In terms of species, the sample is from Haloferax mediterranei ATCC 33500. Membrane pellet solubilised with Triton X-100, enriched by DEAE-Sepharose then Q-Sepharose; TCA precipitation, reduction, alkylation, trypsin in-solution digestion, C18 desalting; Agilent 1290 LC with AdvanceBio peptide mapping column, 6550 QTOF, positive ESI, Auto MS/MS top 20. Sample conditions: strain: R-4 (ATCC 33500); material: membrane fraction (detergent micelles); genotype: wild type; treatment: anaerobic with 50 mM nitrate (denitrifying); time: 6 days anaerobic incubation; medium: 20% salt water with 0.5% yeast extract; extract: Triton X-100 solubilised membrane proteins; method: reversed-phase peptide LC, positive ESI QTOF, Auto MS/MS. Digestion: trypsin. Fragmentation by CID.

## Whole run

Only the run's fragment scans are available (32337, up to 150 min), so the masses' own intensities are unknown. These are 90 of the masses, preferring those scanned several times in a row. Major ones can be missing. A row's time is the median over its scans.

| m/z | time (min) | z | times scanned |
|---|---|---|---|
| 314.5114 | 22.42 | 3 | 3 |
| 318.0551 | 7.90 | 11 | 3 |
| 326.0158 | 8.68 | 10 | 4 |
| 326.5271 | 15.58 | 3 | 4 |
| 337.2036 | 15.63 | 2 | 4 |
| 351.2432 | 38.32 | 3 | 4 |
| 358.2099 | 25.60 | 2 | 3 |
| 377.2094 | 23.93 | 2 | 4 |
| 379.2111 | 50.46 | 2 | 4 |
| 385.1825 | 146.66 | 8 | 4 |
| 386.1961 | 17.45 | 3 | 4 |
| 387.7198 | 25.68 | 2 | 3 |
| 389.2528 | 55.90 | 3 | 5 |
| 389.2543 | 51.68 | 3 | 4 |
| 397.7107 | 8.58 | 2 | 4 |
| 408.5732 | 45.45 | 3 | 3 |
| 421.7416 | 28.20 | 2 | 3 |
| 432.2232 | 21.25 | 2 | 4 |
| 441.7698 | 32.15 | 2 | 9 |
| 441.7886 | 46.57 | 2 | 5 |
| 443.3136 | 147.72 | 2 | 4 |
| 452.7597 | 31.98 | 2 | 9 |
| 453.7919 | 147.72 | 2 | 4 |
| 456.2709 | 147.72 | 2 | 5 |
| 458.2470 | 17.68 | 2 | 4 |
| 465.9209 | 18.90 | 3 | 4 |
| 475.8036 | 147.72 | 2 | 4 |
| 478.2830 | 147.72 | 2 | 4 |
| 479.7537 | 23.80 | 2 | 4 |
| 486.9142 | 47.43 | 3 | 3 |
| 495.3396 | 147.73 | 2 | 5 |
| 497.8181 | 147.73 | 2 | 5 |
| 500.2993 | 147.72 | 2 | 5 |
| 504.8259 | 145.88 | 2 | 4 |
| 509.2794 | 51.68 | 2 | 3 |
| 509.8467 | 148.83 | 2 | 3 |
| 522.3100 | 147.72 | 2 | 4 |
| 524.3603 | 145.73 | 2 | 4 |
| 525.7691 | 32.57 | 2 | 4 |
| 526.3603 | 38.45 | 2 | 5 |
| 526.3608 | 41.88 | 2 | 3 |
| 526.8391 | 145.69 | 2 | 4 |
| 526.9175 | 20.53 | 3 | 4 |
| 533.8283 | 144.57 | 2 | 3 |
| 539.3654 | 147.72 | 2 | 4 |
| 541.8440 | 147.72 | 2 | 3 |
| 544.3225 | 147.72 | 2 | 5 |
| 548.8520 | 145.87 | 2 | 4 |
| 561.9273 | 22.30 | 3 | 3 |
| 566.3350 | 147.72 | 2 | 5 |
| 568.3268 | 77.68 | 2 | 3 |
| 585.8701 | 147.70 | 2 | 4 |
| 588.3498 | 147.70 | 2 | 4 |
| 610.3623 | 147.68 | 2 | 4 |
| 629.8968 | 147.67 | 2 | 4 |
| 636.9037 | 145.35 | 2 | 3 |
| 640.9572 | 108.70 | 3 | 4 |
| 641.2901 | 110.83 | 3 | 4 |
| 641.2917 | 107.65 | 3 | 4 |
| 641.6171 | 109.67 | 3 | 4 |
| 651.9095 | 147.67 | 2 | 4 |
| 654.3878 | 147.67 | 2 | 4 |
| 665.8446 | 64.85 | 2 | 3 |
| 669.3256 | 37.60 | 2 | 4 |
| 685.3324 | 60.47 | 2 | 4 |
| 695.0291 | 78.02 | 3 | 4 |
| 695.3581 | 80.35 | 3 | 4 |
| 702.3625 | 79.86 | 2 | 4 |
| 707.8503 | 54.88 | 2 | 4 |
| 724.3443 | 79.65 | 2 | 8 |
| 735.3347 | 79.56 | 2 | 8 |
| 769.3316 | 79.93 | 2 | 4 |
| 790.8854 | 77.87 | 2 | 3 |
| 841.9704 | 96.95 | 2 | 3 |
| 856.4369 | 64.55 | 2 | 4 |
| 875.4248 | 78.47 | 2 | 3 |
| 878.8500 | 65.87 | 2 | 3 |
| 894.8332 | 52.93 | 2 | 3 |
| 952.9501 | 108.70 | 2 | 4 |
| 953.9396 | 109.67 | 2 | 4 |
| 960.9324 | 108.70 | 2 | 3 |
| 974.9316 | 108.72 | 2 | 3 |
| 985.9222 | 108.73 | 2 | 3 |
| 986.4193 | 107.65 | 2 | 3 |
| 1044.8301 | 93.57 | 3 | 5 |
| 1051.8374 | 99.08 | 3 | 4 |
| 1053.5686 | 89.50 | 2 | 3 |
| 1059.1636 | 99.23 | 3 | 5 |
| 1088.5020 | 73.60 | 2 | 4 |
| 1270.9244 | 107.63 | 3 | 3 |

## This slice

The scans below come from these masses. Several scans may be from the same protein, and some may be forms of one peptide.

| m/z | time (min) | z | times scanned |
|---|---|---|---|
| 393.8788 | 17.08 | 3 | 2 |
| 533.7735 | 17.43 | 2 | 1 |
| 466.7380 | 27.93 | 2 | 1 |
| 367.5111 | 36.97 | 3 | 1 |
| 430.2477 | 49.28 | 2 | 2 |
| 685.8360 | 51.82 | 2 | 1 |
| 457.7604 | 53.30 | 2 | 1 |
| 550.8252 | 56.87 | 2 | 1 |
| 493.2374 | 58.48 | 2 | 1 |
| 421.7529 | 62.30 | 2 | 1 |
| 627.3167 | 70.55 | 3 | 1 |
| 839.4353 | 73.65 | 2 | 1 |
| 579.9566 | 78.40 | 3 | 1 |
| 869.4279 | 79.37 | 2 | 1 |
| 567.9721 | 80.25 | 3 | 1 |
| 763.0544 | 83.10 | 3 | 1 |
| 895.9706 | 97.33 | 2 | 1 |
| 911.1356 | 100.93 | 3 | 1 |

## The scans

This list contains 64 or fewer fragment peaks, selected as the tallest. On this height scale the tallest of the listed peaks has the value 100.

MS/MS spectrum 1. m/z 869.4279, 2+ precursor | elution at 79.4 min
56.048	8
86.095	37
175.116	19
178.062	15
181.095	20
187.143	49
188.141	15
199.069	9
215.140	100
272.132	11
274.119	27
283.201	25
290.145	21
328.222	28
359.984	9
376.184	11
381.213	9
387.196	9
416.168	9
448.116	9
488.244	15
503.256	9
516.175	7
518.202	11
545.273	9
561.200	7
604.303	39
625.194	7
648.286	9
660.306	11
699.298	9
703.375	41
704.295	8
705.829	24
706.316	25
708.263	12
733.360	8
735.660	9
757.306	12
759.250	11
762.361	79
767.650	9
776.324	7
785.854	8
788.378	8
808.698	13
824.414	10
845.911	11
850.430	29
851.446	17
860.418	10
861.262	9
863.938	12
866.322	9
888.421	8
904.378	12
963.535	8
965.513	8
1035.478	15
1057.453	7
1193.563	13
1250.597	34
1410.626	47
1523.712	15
Rank 1: TLIC(cam)GDDLFVTNVDR
Confidence: 0.99
Lower-ranked matches: nothing close
What each peak is: 215.140 -> b2; 762.361 -> y13++; 187.143 -> a2; 1410.626 -> y12; 703.375 -> y6; 604.303 -> y5; 86.095 -> Imm-L/I; 1250.597 -> y11; 850.430 -> y7; 328.222 -> b3; 274.119 -> internal IC(cam); 705.829 -> y12++; 290.145 -> y2; 175.116 -> y1; 488.244 -> b4; 1035.478 -> b9; 1523.712 -> y13; 1193.563 -> y10; 757.306 -> b7-H2O; 272.132 -> y2-H2O; 660.306 -> b6; 376.184 -> internal DLF; 860.418 -> prec-H2O++; 503.256 -> y4; 545.273 -> b5; 963.535 -> y8; 888.421 -> b8

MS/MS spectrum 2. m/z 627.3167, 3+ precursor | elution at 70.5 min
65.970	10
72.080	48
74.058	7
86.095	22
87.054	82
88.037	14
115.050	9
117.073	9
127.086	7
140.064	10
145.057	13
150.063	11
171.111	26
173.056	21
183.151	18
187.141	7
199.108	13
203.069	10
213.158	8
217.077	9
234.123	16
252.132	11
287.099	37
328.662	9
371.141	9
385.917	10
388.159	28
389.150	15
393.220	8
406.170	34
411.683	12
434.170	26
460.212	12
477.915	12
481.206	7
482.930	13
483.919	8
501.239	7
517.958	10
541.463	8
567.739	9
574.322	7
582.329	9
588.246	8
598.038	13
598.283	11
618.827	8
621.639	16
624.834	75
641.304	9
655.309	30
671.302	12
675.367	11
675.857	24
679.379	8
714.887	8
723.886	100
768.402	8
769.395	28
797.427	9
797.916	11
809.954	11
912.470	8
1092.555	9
Rank 1: GDNFPTPLGNVIGGGEHAK
Confidence: 0.90
Lower-ranked matches: nothing close
What each peak is: 723.886 -> y15++; 87.054 -> Imm-N; 624.834 -> y13++; 72.080 -> Imm-V; 287.099 -> b3; 406.170 -> a4; 655.309 -> y7; 434.170 -> b4; 86.095 -> Imm-L/I; 173.056 -> b2; 621.639 -> prec-NH3+++; 675.367 -> y14++; 598.283 -> y6; 797.427 -> y16++; 768.402 -> y8; 714.887 -> y15-H2O++

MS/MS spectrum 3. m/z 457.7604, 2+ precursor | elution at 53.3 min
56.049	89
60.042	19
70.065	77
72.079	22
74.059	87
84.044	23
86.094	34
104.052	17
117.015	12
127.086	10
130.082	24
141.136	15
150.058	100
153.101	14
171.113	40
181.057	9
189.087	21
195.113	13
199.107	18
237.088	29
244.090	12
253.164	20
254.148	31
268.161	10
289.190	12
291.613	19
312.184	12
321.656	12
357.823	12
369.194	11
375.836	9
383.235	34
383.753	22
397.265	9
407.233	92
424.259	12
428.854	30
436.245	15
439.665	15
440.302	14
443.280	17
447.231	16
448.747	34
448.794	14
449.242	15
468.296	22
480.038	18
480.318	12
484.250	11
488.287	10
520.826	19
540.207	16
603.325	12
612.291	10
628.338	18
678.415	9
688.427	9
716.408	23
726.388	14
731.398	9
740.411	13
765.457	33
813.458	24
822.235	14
Rank 1: TPLRPLSM
Confidence: 0.99
Lower-ranked matches: nothing close
What each peak is: 150.058 -> y1; 407.233 -> y7++; 74.059 -> a1; 70.065 -> Imm-P; 171.113 -> a2; 448.747 -> prec-H2O++; 86.094 -> Imm-L/I; 383.235 -> b7++; 765.457 -> b7; 237.088 -> y2; 813.458 -> y7; 716.408 -> y6; 468.296 -> b4; 199.107 -> b2; 104.052 -> Imm-M; 447.231 -> y4; 449.242 -> prec-NH3++; 603.325 -> y5; 678.415 -> b6

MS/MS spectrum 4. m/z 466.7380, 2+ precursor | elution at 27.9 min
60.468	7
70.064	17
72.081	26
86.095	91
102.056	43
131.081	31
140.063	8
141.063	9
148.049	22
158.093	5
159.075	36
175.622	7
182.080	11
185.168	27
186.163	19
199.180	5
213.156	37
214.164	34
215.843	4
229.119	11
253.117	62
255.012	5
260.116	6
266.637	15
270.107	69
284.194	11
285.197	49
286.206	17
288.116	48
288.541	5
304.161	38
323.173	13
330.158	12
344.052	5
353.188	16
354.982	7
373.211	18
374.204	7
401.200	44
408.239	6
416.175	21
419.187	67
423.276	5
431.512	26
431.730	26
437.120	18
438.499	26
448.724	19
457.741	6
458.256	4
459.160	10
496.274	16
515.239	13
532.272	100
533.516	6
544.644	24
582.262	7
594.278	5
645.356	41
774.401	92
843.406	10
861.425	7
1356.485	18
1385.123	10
Rank 1: ASEILDER
Confidence: 0.99
Lower-ranked matches: nothing close
What each peak is: 532.272 -> y4; 774.401 -> y6; 86.095 -> Imm-L/I; 270.107 -> b3-H2O; 419.187 -> y3; 288.116 -> b3; 401.200 -> b4; 645.356 -> y5; 304.161 -> y2; 159.075 -> b2; 131.081 -> a2; 496.274 -> b5-H2O; 266.637 -> y4++; 515.239 -> y4-NH3; 229.119 -> internal LD; 843.406 -> y7-H2O; 141.063 -> b2-H2O; 861.425 -> y7; 457.741 -> prec-H2O++; 158.093 -> y1-NH3

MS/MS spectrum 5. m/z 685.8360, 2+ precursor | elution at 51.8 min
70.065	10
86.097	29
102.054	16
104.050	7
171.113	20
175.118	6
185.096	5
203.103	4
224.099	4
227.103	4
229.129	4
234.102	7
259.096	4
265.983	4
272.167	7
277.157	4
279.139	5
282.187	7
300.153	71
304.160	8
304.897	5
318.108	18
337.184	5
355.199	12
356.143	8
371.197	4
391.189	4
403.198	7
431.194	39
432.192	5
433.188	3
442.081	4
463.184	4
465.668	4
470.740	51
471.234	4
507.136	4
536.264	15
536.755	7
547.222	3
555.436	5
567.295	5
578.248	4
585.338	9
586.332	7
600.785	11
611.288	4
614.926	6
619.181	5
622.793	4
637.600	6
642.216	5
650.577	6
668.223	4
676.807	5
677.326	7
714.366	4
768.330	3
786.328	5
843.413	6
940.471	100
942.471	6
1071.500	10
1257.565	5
Rank 1: IGEMPEEPLAER
Confidence: 0.99
Lower-ranked matches: nothing close
What each peak is: 940.471 -> y8; 300.153 -> b3; 470.740 -> y8++; 431.194 -> b4; 86.097 -> Imm-L/I; 171.113 -> b2; 318.108 -> internal GEM; 102.054 -> Imm-E; 536.264 -> y9++; 600.785 -> y10++; 70.065 -> Imm-P; 1071.500 -> y9; 585.338 -> y5; 304.160 -> y2; 356.143 -> internal PEE; 677.326 -> prec-NH3++; 403.198 -> a4; 104.050 -> Imm-M; 843.413 -> y7; 175.118 -> y1; 1257.565 -> y11; 786.328 -> b7; 227.103 -> internal PE; 714.366 -> y6; 768.330 -> b7-H2O

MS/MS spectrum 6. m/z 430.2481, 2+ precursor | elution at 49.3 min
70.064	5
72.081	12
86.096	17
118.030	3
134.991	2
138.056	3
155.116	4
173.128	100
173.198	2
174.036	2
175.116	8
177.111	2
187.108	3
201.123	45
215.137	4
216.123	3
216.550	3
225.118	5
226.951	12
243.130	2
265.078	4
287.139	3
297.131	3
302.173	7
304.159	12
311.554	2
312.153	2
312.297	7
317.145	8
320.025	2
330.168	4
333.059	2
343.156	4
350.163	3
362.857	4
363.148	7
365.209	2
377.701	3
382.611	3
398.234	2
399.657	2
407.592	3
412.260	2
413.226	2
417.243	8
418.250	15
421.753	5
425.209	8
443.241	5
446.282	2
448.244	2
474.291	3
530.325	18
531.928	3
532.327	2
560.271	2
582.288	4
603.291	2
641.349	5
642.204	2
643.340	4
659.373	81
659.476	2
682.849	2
Rank 1: SIELLER
Confidence: 0.99
Lower-ranked matches: nothing close
What each peak is: 173.128 -> a2; 659.373 -> y5; 201.123 -> b2; 530.325 -> y4; 86.096 -> Imm-L/I; 304.159 -> y2; 417.243 -> y3; 175.116 -> y1; 302.173 -> a3; 641.349 -> y5-H2O; 443.241 -> b4; 330.168 -> b3; 287.139 -> y2-NH3; 312.153 -> b3-H2O

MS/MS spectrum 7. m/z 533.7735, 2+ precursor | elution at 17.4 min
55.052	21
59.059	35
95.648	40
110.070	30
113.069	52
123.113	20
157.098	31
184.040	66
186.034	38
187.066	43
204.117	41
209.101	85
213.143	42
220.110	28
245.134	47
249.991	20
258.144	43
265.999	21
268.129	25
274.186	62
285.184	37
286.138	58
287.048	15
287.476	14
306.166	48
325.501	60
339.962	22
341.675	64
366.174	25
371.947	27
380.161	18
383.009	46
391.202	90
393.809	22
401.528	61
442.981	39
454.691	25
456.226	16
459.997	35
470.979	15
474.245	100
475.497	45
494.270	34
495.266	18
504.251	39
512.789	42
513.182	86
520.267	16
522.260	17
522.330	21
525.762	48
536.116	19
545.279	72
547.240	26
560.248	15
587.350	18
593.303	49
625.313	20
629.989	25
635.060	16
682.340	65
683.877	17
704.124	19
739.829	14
Rank 1: VGEVHAGNQR
Confidence: 0.95
Lower-ranked matches: nothing close
What each peak is: 474.245 -> y4; 391.202 -> y7++; 545.279 -> y5; 682.340 -> y6; 341.675 -> y6++; 286.138 -> b3; 593.303 -> b6; 258.144 -> a3; 504.251 -> b5-H2O; 494.270 -> a5; 157.098 -> b2; 110.070 -> Imm-H; 268.129 -> b3-H2O; 522.260 -> b5

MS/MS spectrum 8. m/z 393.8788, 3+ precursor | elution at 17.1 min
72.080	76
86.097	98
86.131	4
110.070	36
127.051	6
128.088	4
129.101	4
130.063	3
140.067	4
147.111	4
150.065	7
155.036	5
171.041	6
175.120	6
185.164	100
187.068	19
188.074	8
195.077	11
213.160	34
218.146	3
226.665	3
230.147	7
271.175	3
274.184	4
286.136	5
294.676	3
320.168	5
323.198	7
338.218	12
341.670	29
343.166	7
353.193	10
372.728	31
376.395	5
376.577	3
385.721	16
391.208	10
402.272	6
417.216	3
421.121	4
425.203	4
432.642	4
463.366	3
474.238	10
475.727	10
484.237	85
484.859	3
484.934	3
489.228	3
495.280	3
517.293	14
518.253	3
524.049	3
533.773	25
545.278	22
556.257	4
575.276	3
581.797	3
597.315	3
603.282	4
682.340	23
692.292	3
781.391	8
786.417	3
Compared with scan 7, the neutral mass is about 113.08 Da heavier. Recurring here: that scan's y4, y5, y6, y6++ and y7++.
Rank 1: LVGEVHAGNQR
Confidence: 0.99
Lower-ranked matches: nothing close
What each peak is: 185.164 -> a2; 86.097 -> Imm-L/I; 484.237 -> y9++; 72.080 -> Imm-V; 110.070 -> Imm-H; 213.160 -> b2; 341.670 -> y6++; 533.773 -> y10++; 682.340 -> y6; 545.278 -> y5; 391.208 -> y7++; 474.238 -> y4; 475.727 -> y9-NH3++; 781.391 -> y7; 175.120 -> y1; 417.216 -> y3

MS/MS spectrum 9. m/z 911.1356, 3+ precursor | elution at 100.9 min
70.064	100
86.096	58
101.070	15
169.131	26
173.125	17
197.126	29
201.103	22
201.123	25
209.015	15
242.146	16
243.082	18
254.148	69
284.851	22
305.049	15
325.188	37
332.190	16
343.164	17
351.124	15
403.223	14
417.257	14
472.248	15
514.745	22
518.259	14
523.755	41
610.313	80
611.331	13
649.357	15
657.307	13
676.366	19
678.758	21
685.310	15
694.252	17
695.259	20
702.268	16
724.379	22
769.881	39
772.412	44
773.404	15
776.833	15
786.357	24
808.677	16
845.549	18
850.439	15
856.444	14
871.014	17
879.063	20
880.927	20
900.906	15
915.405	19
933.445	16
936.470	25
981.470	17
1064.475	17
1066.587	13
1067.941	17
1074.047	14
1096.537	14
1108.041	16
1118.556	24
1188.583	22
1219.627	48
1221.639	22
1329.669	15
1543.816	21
Rank 1: EATNIQEFLAAPVGAPSVSEAVFANAK
Confidence: 0.90
Lower-ranked matches: nothing close
What each peak is: 70.064 -> Imm-P; 610.313 -> y12++; 254.148 -> internal PVG; 86.096 -> Imm-L/I; 1219.627 -> y12; 772.412 -> y16++; 325.188 -> y6++; 201.123 -> y2-NH3; 936.470 -> y9; 786.357 -> b7; 1188.583 -> b11; 1543.816 -> y16; 915.405 -> b8-H2O; 933.445 -> b8; 332.190 -> y3; 101.070 -> Imm-Q; 1329.669 -> y14-H2O; 649.357 -> y6; 403.223 -> y4; 518.259 -> internal IQEF; 657.307 -> b6

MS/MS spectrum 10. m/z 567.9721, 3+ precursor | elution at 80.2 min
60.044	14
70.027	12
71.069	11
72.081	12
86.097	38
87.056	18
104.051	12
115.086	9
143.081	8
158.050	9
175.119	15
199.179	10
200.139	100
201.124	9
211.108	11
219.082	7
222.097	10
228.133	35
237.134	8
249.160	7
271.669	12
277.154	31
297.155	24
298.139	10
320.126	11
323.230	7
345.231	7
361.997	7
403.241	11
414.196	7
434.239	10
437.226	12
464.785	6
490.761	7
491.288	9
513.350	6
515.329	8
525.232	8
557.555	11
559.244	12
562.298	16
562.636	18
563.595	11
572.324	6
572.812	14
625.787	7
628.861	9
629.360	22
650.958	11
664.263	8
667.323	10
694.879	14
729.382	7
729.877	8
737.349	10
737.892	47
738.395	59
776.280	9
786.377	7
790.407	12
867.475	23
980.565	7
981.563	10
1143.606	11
Rank 1: NLSMLYITHNLGVAR
Confidence: 0.90
Lower-ranked matches: nothing close
What each peak is: 200.139 -> a2; 738.395 -> y13++ isotope; 737.892 -> y13++; 86.097 -> Imm-L/I; 228.133 -> b2; 277.154 -> internal LY; 297.155 -> b3-H2O; 867.475 -> y8; 87.056 -> a1; 562.636 -> prec-NH3+++ isotope; 562.298 -> prec-NH3+++; 175.119 -> y1; 60.044 -> Imm-S; 104.051 -> Imm-M; 72.081 -> Imm-V; 211.108 -> b2-NH3; 1143.606 -> y10; 434.239 -> y8++; 298.139 -> b3-NH3; 491.288 -> internal LYIT; 628.861 -> y11++; 201.124 -> internal LS; 515.329 -> y5; 980.565 -> y9; 729.382 -> y13-NH3++; 345.231 -> y3; 249.160 -> internal LY-CO; 572.324 -> y10++

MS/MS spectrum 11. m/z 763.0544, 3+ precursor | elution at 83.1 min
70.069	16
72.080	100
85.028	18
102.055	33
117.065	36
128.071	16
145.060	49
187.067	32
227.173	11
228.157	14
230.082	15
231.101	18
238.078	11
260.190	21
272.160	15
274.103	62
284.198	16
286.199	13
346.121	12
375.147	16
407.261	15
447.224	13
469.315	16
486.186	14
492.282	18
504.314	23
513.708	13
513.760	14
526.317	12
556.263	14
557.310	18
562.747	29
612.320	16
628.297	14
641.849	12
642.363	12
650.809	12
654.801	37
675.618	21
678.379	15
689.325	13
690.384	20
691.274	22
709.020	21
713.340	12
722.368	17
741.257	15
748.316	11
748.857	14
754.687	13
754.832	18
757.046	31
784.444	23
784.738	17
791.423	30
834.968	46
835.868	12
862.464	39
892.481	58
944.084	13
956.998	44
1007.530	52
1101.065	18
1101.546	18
Rank 1: SGETEDTTIAHLAVATDAPFIK
Confidence: 0.99
Lower-ranked matches: nothing close
What each peak is: 72.080 -> Imm-V; 274.103 -> b3; 892.481 -> y17++; 1007.530 -> y19++; 145.060 -> b2; 834.968 -> y16++; 956.998 -> y18++; 862.464 -> y8; 654.801 -> b13-H2O++; 117.065 -> a2; 102.055 -> Imm-E; 757.046 -> prec-H2O+++; 791.423 -> y7; 562.747 -> b11-H2O++; 784.444 -> y15++; 504.314 -> y4; 690.384 -> y6; 284.198 -> internal LAV; 375.147 -> b4; 272.160 -> internal VAT; 407.261 -> y3; 486.186 -> b5-H2O; 628.297 -> b12++; 748.857 -> b15++; 346.121 -> internal TED; 713.340 -> b14++; 641.849 -> y12++

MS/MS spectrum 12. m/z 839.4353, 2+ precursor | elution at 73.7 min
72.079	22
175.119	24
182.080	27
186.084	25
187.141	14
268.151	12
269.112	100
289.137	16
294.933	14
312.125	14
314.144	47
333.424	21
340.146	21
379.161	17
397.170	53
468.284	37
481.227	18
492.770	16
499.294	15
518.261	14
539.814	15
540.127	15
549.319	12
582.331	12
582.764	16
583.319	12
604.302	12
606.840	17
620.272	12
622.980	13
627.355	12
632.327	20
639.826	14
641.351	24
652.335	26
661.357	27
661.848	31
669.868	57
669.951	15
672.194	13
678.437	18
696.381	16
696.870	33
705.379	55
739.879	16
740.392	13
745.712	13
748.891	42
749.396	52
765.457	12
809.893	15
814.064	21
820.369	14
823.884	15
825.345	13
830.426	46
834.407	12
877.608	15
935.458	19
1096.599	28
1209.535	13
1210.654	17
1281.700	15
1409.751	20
Rank 1: TPLRPLSMSLNAGASY
Confidence: 0.99
Lower-ranked matches: nothing close
What each peak is: 269.112 -> y2; 669.868 -> b13++; 705.379 -> b14++; 397.170 -> y4; 749.396 -> b15++ isotope; 314.144 -> internal NAGA; 830.426 -> prec-H2O++; 748.891 -> b15++; 468.284 -> b4; 696.870 -> b14-NH3++; 1096.599 -> b10; 182.080 -> y1; 661.357 -> b13-NH3++; 641.351 -> b12++; 340.146 -> y3; 1409.751 -> b14; 678.437 -> b6; 379.161 -> y4-H2O; 1210.654 -> b11; 739.879 -> b15-H2O++; 696.381 -> b14-H2O++; 1281.700 -> b12; 539.814 -> b10-H2O++; 740.392 -> y14++; 765.457 -> b7

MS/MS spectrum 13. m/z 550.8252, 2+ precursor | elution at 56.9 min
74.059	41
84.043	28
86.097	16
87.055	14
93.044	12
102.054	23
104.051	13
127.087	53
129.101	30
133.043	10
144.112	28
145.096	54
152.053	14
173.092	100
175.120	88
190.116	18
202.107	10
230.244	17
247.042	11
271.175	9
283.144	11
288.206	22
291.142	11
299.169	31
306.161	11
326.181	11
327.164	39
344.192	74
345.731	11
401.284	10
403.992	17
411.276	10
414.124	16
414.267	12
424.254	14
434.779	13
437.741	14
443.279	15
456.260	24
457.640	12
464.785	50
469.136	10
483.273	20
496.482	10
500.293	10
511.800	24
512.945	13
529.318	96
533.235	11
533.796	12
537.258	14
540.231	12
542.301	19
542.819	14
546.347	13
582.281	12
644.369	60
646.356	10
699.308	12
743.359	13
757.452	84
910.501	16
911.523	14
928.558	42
Rank 1: TAK(carb)LNELIR
Confidence: 0.90
Lower-ranked matches: nothing close
What each peak is: 173.092 -> b2; 175.120 -> y1; 757.452 -> y6; 344.192 -> b3; 644.369 -> y5; 145.096 -> a2; 464.785 -> y7++; 928.558 -> y7; 74.059 -> a1; 327.164 -> b3-NH3; 84.043 -> Imm-E-H2O; 102.054 -> Imm-E; 288.206 -> y2; 542.301 -> prec-NH3++; 86.097 -> Imm-L/I; 911.523 -> y7-NH3; 87.055 -> Imm-N; 326.181 -> b3-H2O; 401.284 -> y3; 500.293 -> y8++; 271.175 -> y2-NH3

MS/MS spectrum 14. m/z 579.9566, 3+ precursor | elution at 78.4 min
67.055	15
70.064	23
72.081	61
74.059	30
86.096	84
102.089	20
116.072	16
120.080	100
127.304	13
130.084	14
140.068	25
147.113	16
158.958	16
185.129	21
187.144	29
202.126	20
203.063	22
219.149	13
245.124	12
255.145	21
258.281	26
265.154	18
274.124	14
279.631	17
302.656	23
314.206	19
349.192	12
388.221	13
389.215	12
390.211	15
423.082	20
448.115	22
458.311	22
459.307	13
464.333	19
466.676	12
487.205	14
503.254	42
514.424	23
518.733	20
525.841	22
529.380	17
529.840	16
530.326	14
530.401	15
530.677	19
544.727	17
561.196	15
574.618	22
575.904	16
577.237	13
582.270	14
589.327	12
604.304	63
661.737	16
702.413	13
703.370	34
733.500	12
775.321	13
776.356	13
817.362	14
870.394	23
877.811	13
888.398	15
The same neutral mass as scan 1, at another charge. Shared peaks include scan 1's y4, y5 and y6.
Rank 1: TLIC(cam)GDDLFVTNVDR
Confidence: 0.90
Lower-ranked matches: nothing close
What each peak is: 120.080 -> Imm-F; 86.096 -> Imm-L/I; 604.304 -> y5; 72.081 -> Imm-V; 503.254 -> y4; 703.370 -> y6; 74.059 -> a1; 187.144 -> a2; 870.394 -> b8-H2O; 302.656 -> y5++; 448.115 -> internal C(cam)GDD; 888.398 -> b8; 775.321 -> b7; 389.215 -> y3

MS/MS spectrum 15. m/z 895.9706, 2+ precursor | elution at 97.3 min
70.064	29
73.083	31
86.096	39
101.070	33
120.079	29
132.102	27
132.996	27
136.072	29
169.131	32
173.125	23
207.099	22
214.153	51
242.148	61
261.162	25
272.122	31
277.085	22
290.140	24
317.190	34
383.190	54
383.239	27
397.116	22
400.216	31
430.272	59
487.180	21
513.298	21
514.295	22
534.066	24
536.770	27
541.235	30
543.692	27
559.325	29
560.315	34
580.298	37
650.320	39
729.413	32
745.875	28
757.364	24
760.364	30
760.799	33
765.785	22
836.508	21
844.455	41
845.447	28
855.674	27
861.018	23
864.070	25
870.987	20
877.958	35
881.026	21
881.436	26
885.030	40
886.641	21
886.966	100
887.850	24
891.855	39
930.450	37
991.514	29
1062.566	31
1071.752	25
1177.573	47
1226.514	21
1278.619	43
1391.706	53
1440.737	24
Rank 1: QIGTLTDAFDAVELAAR
Confidence: 0.99
Lower-ranked matches: nothing close
What each peak is: 886.966 -> prec-H2O++; 242.148 -> b2; 430.272 -> y4; 383.190 -> b4-NH3; 1391.706 -> y13; 214.153 -> a2; 1177.573 -> y11; 1278.619 -> y12; 844.455 -> y8; 86.096 -> Imm-L/I; 930.450 -> b9-NH3; 317.190 -> y3; 101.070 -> a1; 729.413 -> y7; 400.216 -> b4; 120.079 -> Imm-F; 991.514 -> y9; 513.298 -> b5

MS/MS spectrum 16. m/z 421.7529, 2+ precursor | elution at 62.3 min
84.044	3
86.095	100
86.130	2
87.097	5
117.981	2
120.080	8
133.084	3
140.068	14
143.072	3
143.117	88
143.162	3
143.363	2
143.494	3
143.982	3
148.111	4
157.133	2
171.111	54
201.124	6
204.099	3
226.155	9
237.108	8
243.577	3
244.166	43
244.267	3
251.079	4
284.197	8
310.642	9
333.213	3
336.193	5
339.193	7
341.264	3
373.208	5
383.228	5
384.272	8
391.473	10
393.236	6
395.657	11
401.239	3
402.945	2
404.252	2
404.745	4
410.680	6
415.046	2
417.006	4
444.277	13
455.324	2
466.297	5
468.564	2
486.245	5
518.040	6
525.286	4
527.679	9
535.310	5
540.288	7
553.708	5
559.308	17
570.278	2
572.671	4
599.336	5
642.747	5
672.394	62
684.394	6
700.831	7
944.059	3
Rank 1: GLLDSIPK
Confidence: 0.99
Lower-ranked matches: nothing close
What each peak is: 86.095 -> Imm-L/I; 143.117 -> a2; 672.394 -> y6; 171.111 -> b2; 244.166 -> y2; 559.308 -> y5; 444.277 -> y4; 226.155 -> y2-H2O; 284.197 -> b3; 393.236 -> y7++; 201.124 -> internal SI; 87.097 -> Imm-L/I isotope; 599.336 -> b6

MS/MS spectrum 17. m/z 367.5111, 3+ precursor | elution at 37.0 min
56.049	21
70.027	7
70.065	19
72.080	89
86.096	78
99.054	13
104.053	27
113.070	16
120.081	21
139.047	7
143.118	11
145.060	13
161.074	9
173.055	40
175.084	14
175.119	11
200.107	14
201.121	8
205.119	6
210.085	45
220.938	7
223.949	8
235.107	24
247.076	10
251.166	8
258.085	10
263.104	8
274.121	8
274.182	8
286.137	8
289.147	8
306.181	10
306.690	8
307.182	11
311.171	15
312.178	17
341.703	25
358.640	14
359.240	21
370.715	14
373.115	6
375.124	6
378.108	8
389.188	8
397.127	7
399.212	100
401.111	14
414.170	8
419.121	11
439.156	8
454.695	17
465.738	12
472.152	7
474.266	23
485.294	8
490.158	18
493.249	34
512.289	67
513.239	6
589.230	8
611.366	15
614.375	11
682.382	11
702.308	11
Rank 1: N(deam)GMDAVISHR
Confidence: 0.99
Lower-ranked matches: nothing close
What each peak is: 399.212 -> y3; 72.080 -> Imm-V; 86.096 -> Imm-L/I; 512.289 -> y4; 173.055 -> b2; 493.249 -> y9++; 104.053 -> Imm-M; 341.703 -> y6++; 490.158 -> b5; 312.178 -> y2; 454.695 -> b9-H2O++; 611.366 -> y5; 200.107 -> y3++; 401.111 -> b4-H2O; 145.060 -> a2; 175.119 -> y1; 419.121 -> b4; 702.308 -> b7; 247.076 -> internal MD; 306.181 -> y5++; 201.121 -> internal IS; 286.137 -> internal DAV; 589.230 -> b6; 472.152 -> b5-H2O

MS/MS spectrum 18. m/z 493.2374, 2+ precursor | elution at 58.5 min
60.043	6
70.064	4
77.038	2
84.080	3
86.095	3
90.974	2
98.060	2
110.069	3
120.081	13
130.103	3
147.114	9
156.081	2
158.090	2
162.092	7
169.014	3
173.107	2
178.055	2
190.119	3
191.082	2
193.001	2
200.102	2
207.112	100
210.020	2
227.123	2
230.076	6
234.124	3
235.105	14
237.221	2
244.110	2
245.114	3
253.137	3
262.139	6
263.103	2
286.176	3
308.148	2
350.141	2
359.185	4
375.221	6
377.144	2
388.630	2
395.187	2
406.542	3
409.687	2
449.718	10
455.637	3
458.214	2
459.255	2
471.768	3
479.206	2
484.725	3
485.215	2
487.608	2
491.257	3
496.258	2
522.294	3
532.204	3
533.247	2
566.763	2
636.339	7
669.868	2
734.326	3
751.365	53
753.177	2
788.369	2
Rank 1: SFDNFLDK
Confidence: 0.99
Lower-ranked matches: nothing close
What each peak is: 207.112 -> a2; 751.365 -> y6; 235.105 -> b2; 120.081 -> Imm-F; 449.718 -> y7++; 147.114 -> y1; 636.339 -> y5; 375.221 -> y3; 230.076 -> internal DN; 262.139 -> y2; 245.114 -> y2-NH3; 253.137 -> y4-NH3++; 484.725 -> prec-NH3++; 522.294 -> y4; 734.326 -> y6-NH3; 86.095 -> Imm-L/I; 263.103 -> internal FD; 350.141 -> b3; 377.144 -> internal FDN

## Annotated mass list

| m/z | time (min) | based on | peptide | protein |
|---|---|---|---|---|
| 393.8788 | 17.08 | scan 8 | LVGEVHAGNQR | eno |
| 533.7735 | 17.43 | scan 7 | VGEVHAGNQR | eno |
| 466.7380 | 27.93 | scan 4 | ASEILDER | eno |
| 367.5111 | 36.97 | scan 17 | N(deam)GMDAVISHR | eno |
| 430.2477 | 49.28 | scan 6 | SIELLER | dppD |
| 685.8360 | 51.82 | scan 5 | IGEMPEEPLAER | porB |
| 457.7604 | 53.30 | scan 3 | TPLRPLSM | porB |
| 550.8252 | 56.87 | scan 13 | TAK(carb)LNELIR | eno |
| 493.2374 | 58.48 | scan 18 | SFDNFLDK | porB |
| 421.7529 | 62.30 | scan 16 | GLLDSIPK | dppD |
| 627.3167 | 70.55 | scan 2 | GDNFPTPLGNVIGGGEHAK | eno |
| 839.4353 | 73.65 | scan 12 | TPLRPLSMSLNAGASY | porB |
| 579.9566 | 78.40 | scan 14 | TLIC(cam)GDDLFVTNVDR | eno |
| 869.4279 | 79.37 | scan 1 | TLIC(cam)GDDLFVTNVDR | eno |
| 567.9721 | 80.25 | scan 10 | NLSMLYITHNLGVAR | dppD |
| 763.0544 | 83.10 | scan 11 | SGETEDTTIAHLAVATDAPFIK | eno |
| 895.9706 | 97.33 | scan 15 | QIGTLTDAFDAVELAAR | eno |
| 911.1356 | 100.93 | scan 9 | EATNIQEFLAAPVGAPSVSEAVFANAK | eno |

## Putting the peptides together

- Scans 1, 2, 4, 7, 8, 9, 11, 13, 14, 15 and 17: 10 peptides of Enolase (eno, I3R8A0). These scans cover residues 68-78, 130-175, 180-187, 295-309, 328-376 and 385-393 of its 399 residues.
- Scans 3, 5, 12 and 18: 4 peptides of 2-ketoglutarate ferredoxin oxidoreductase subunit beta (porB, I3R4C0). These scans cover residues 163-178, 281-292 and 303-310 of its 312 residues.
- Scans 6, 10 and 16: 3 peptides of Nickel import system ATP-binding protein NikD (dppD, I3R9X0). These scans cover residues 149-155, 222-236 and 270-277 of its 383 residues.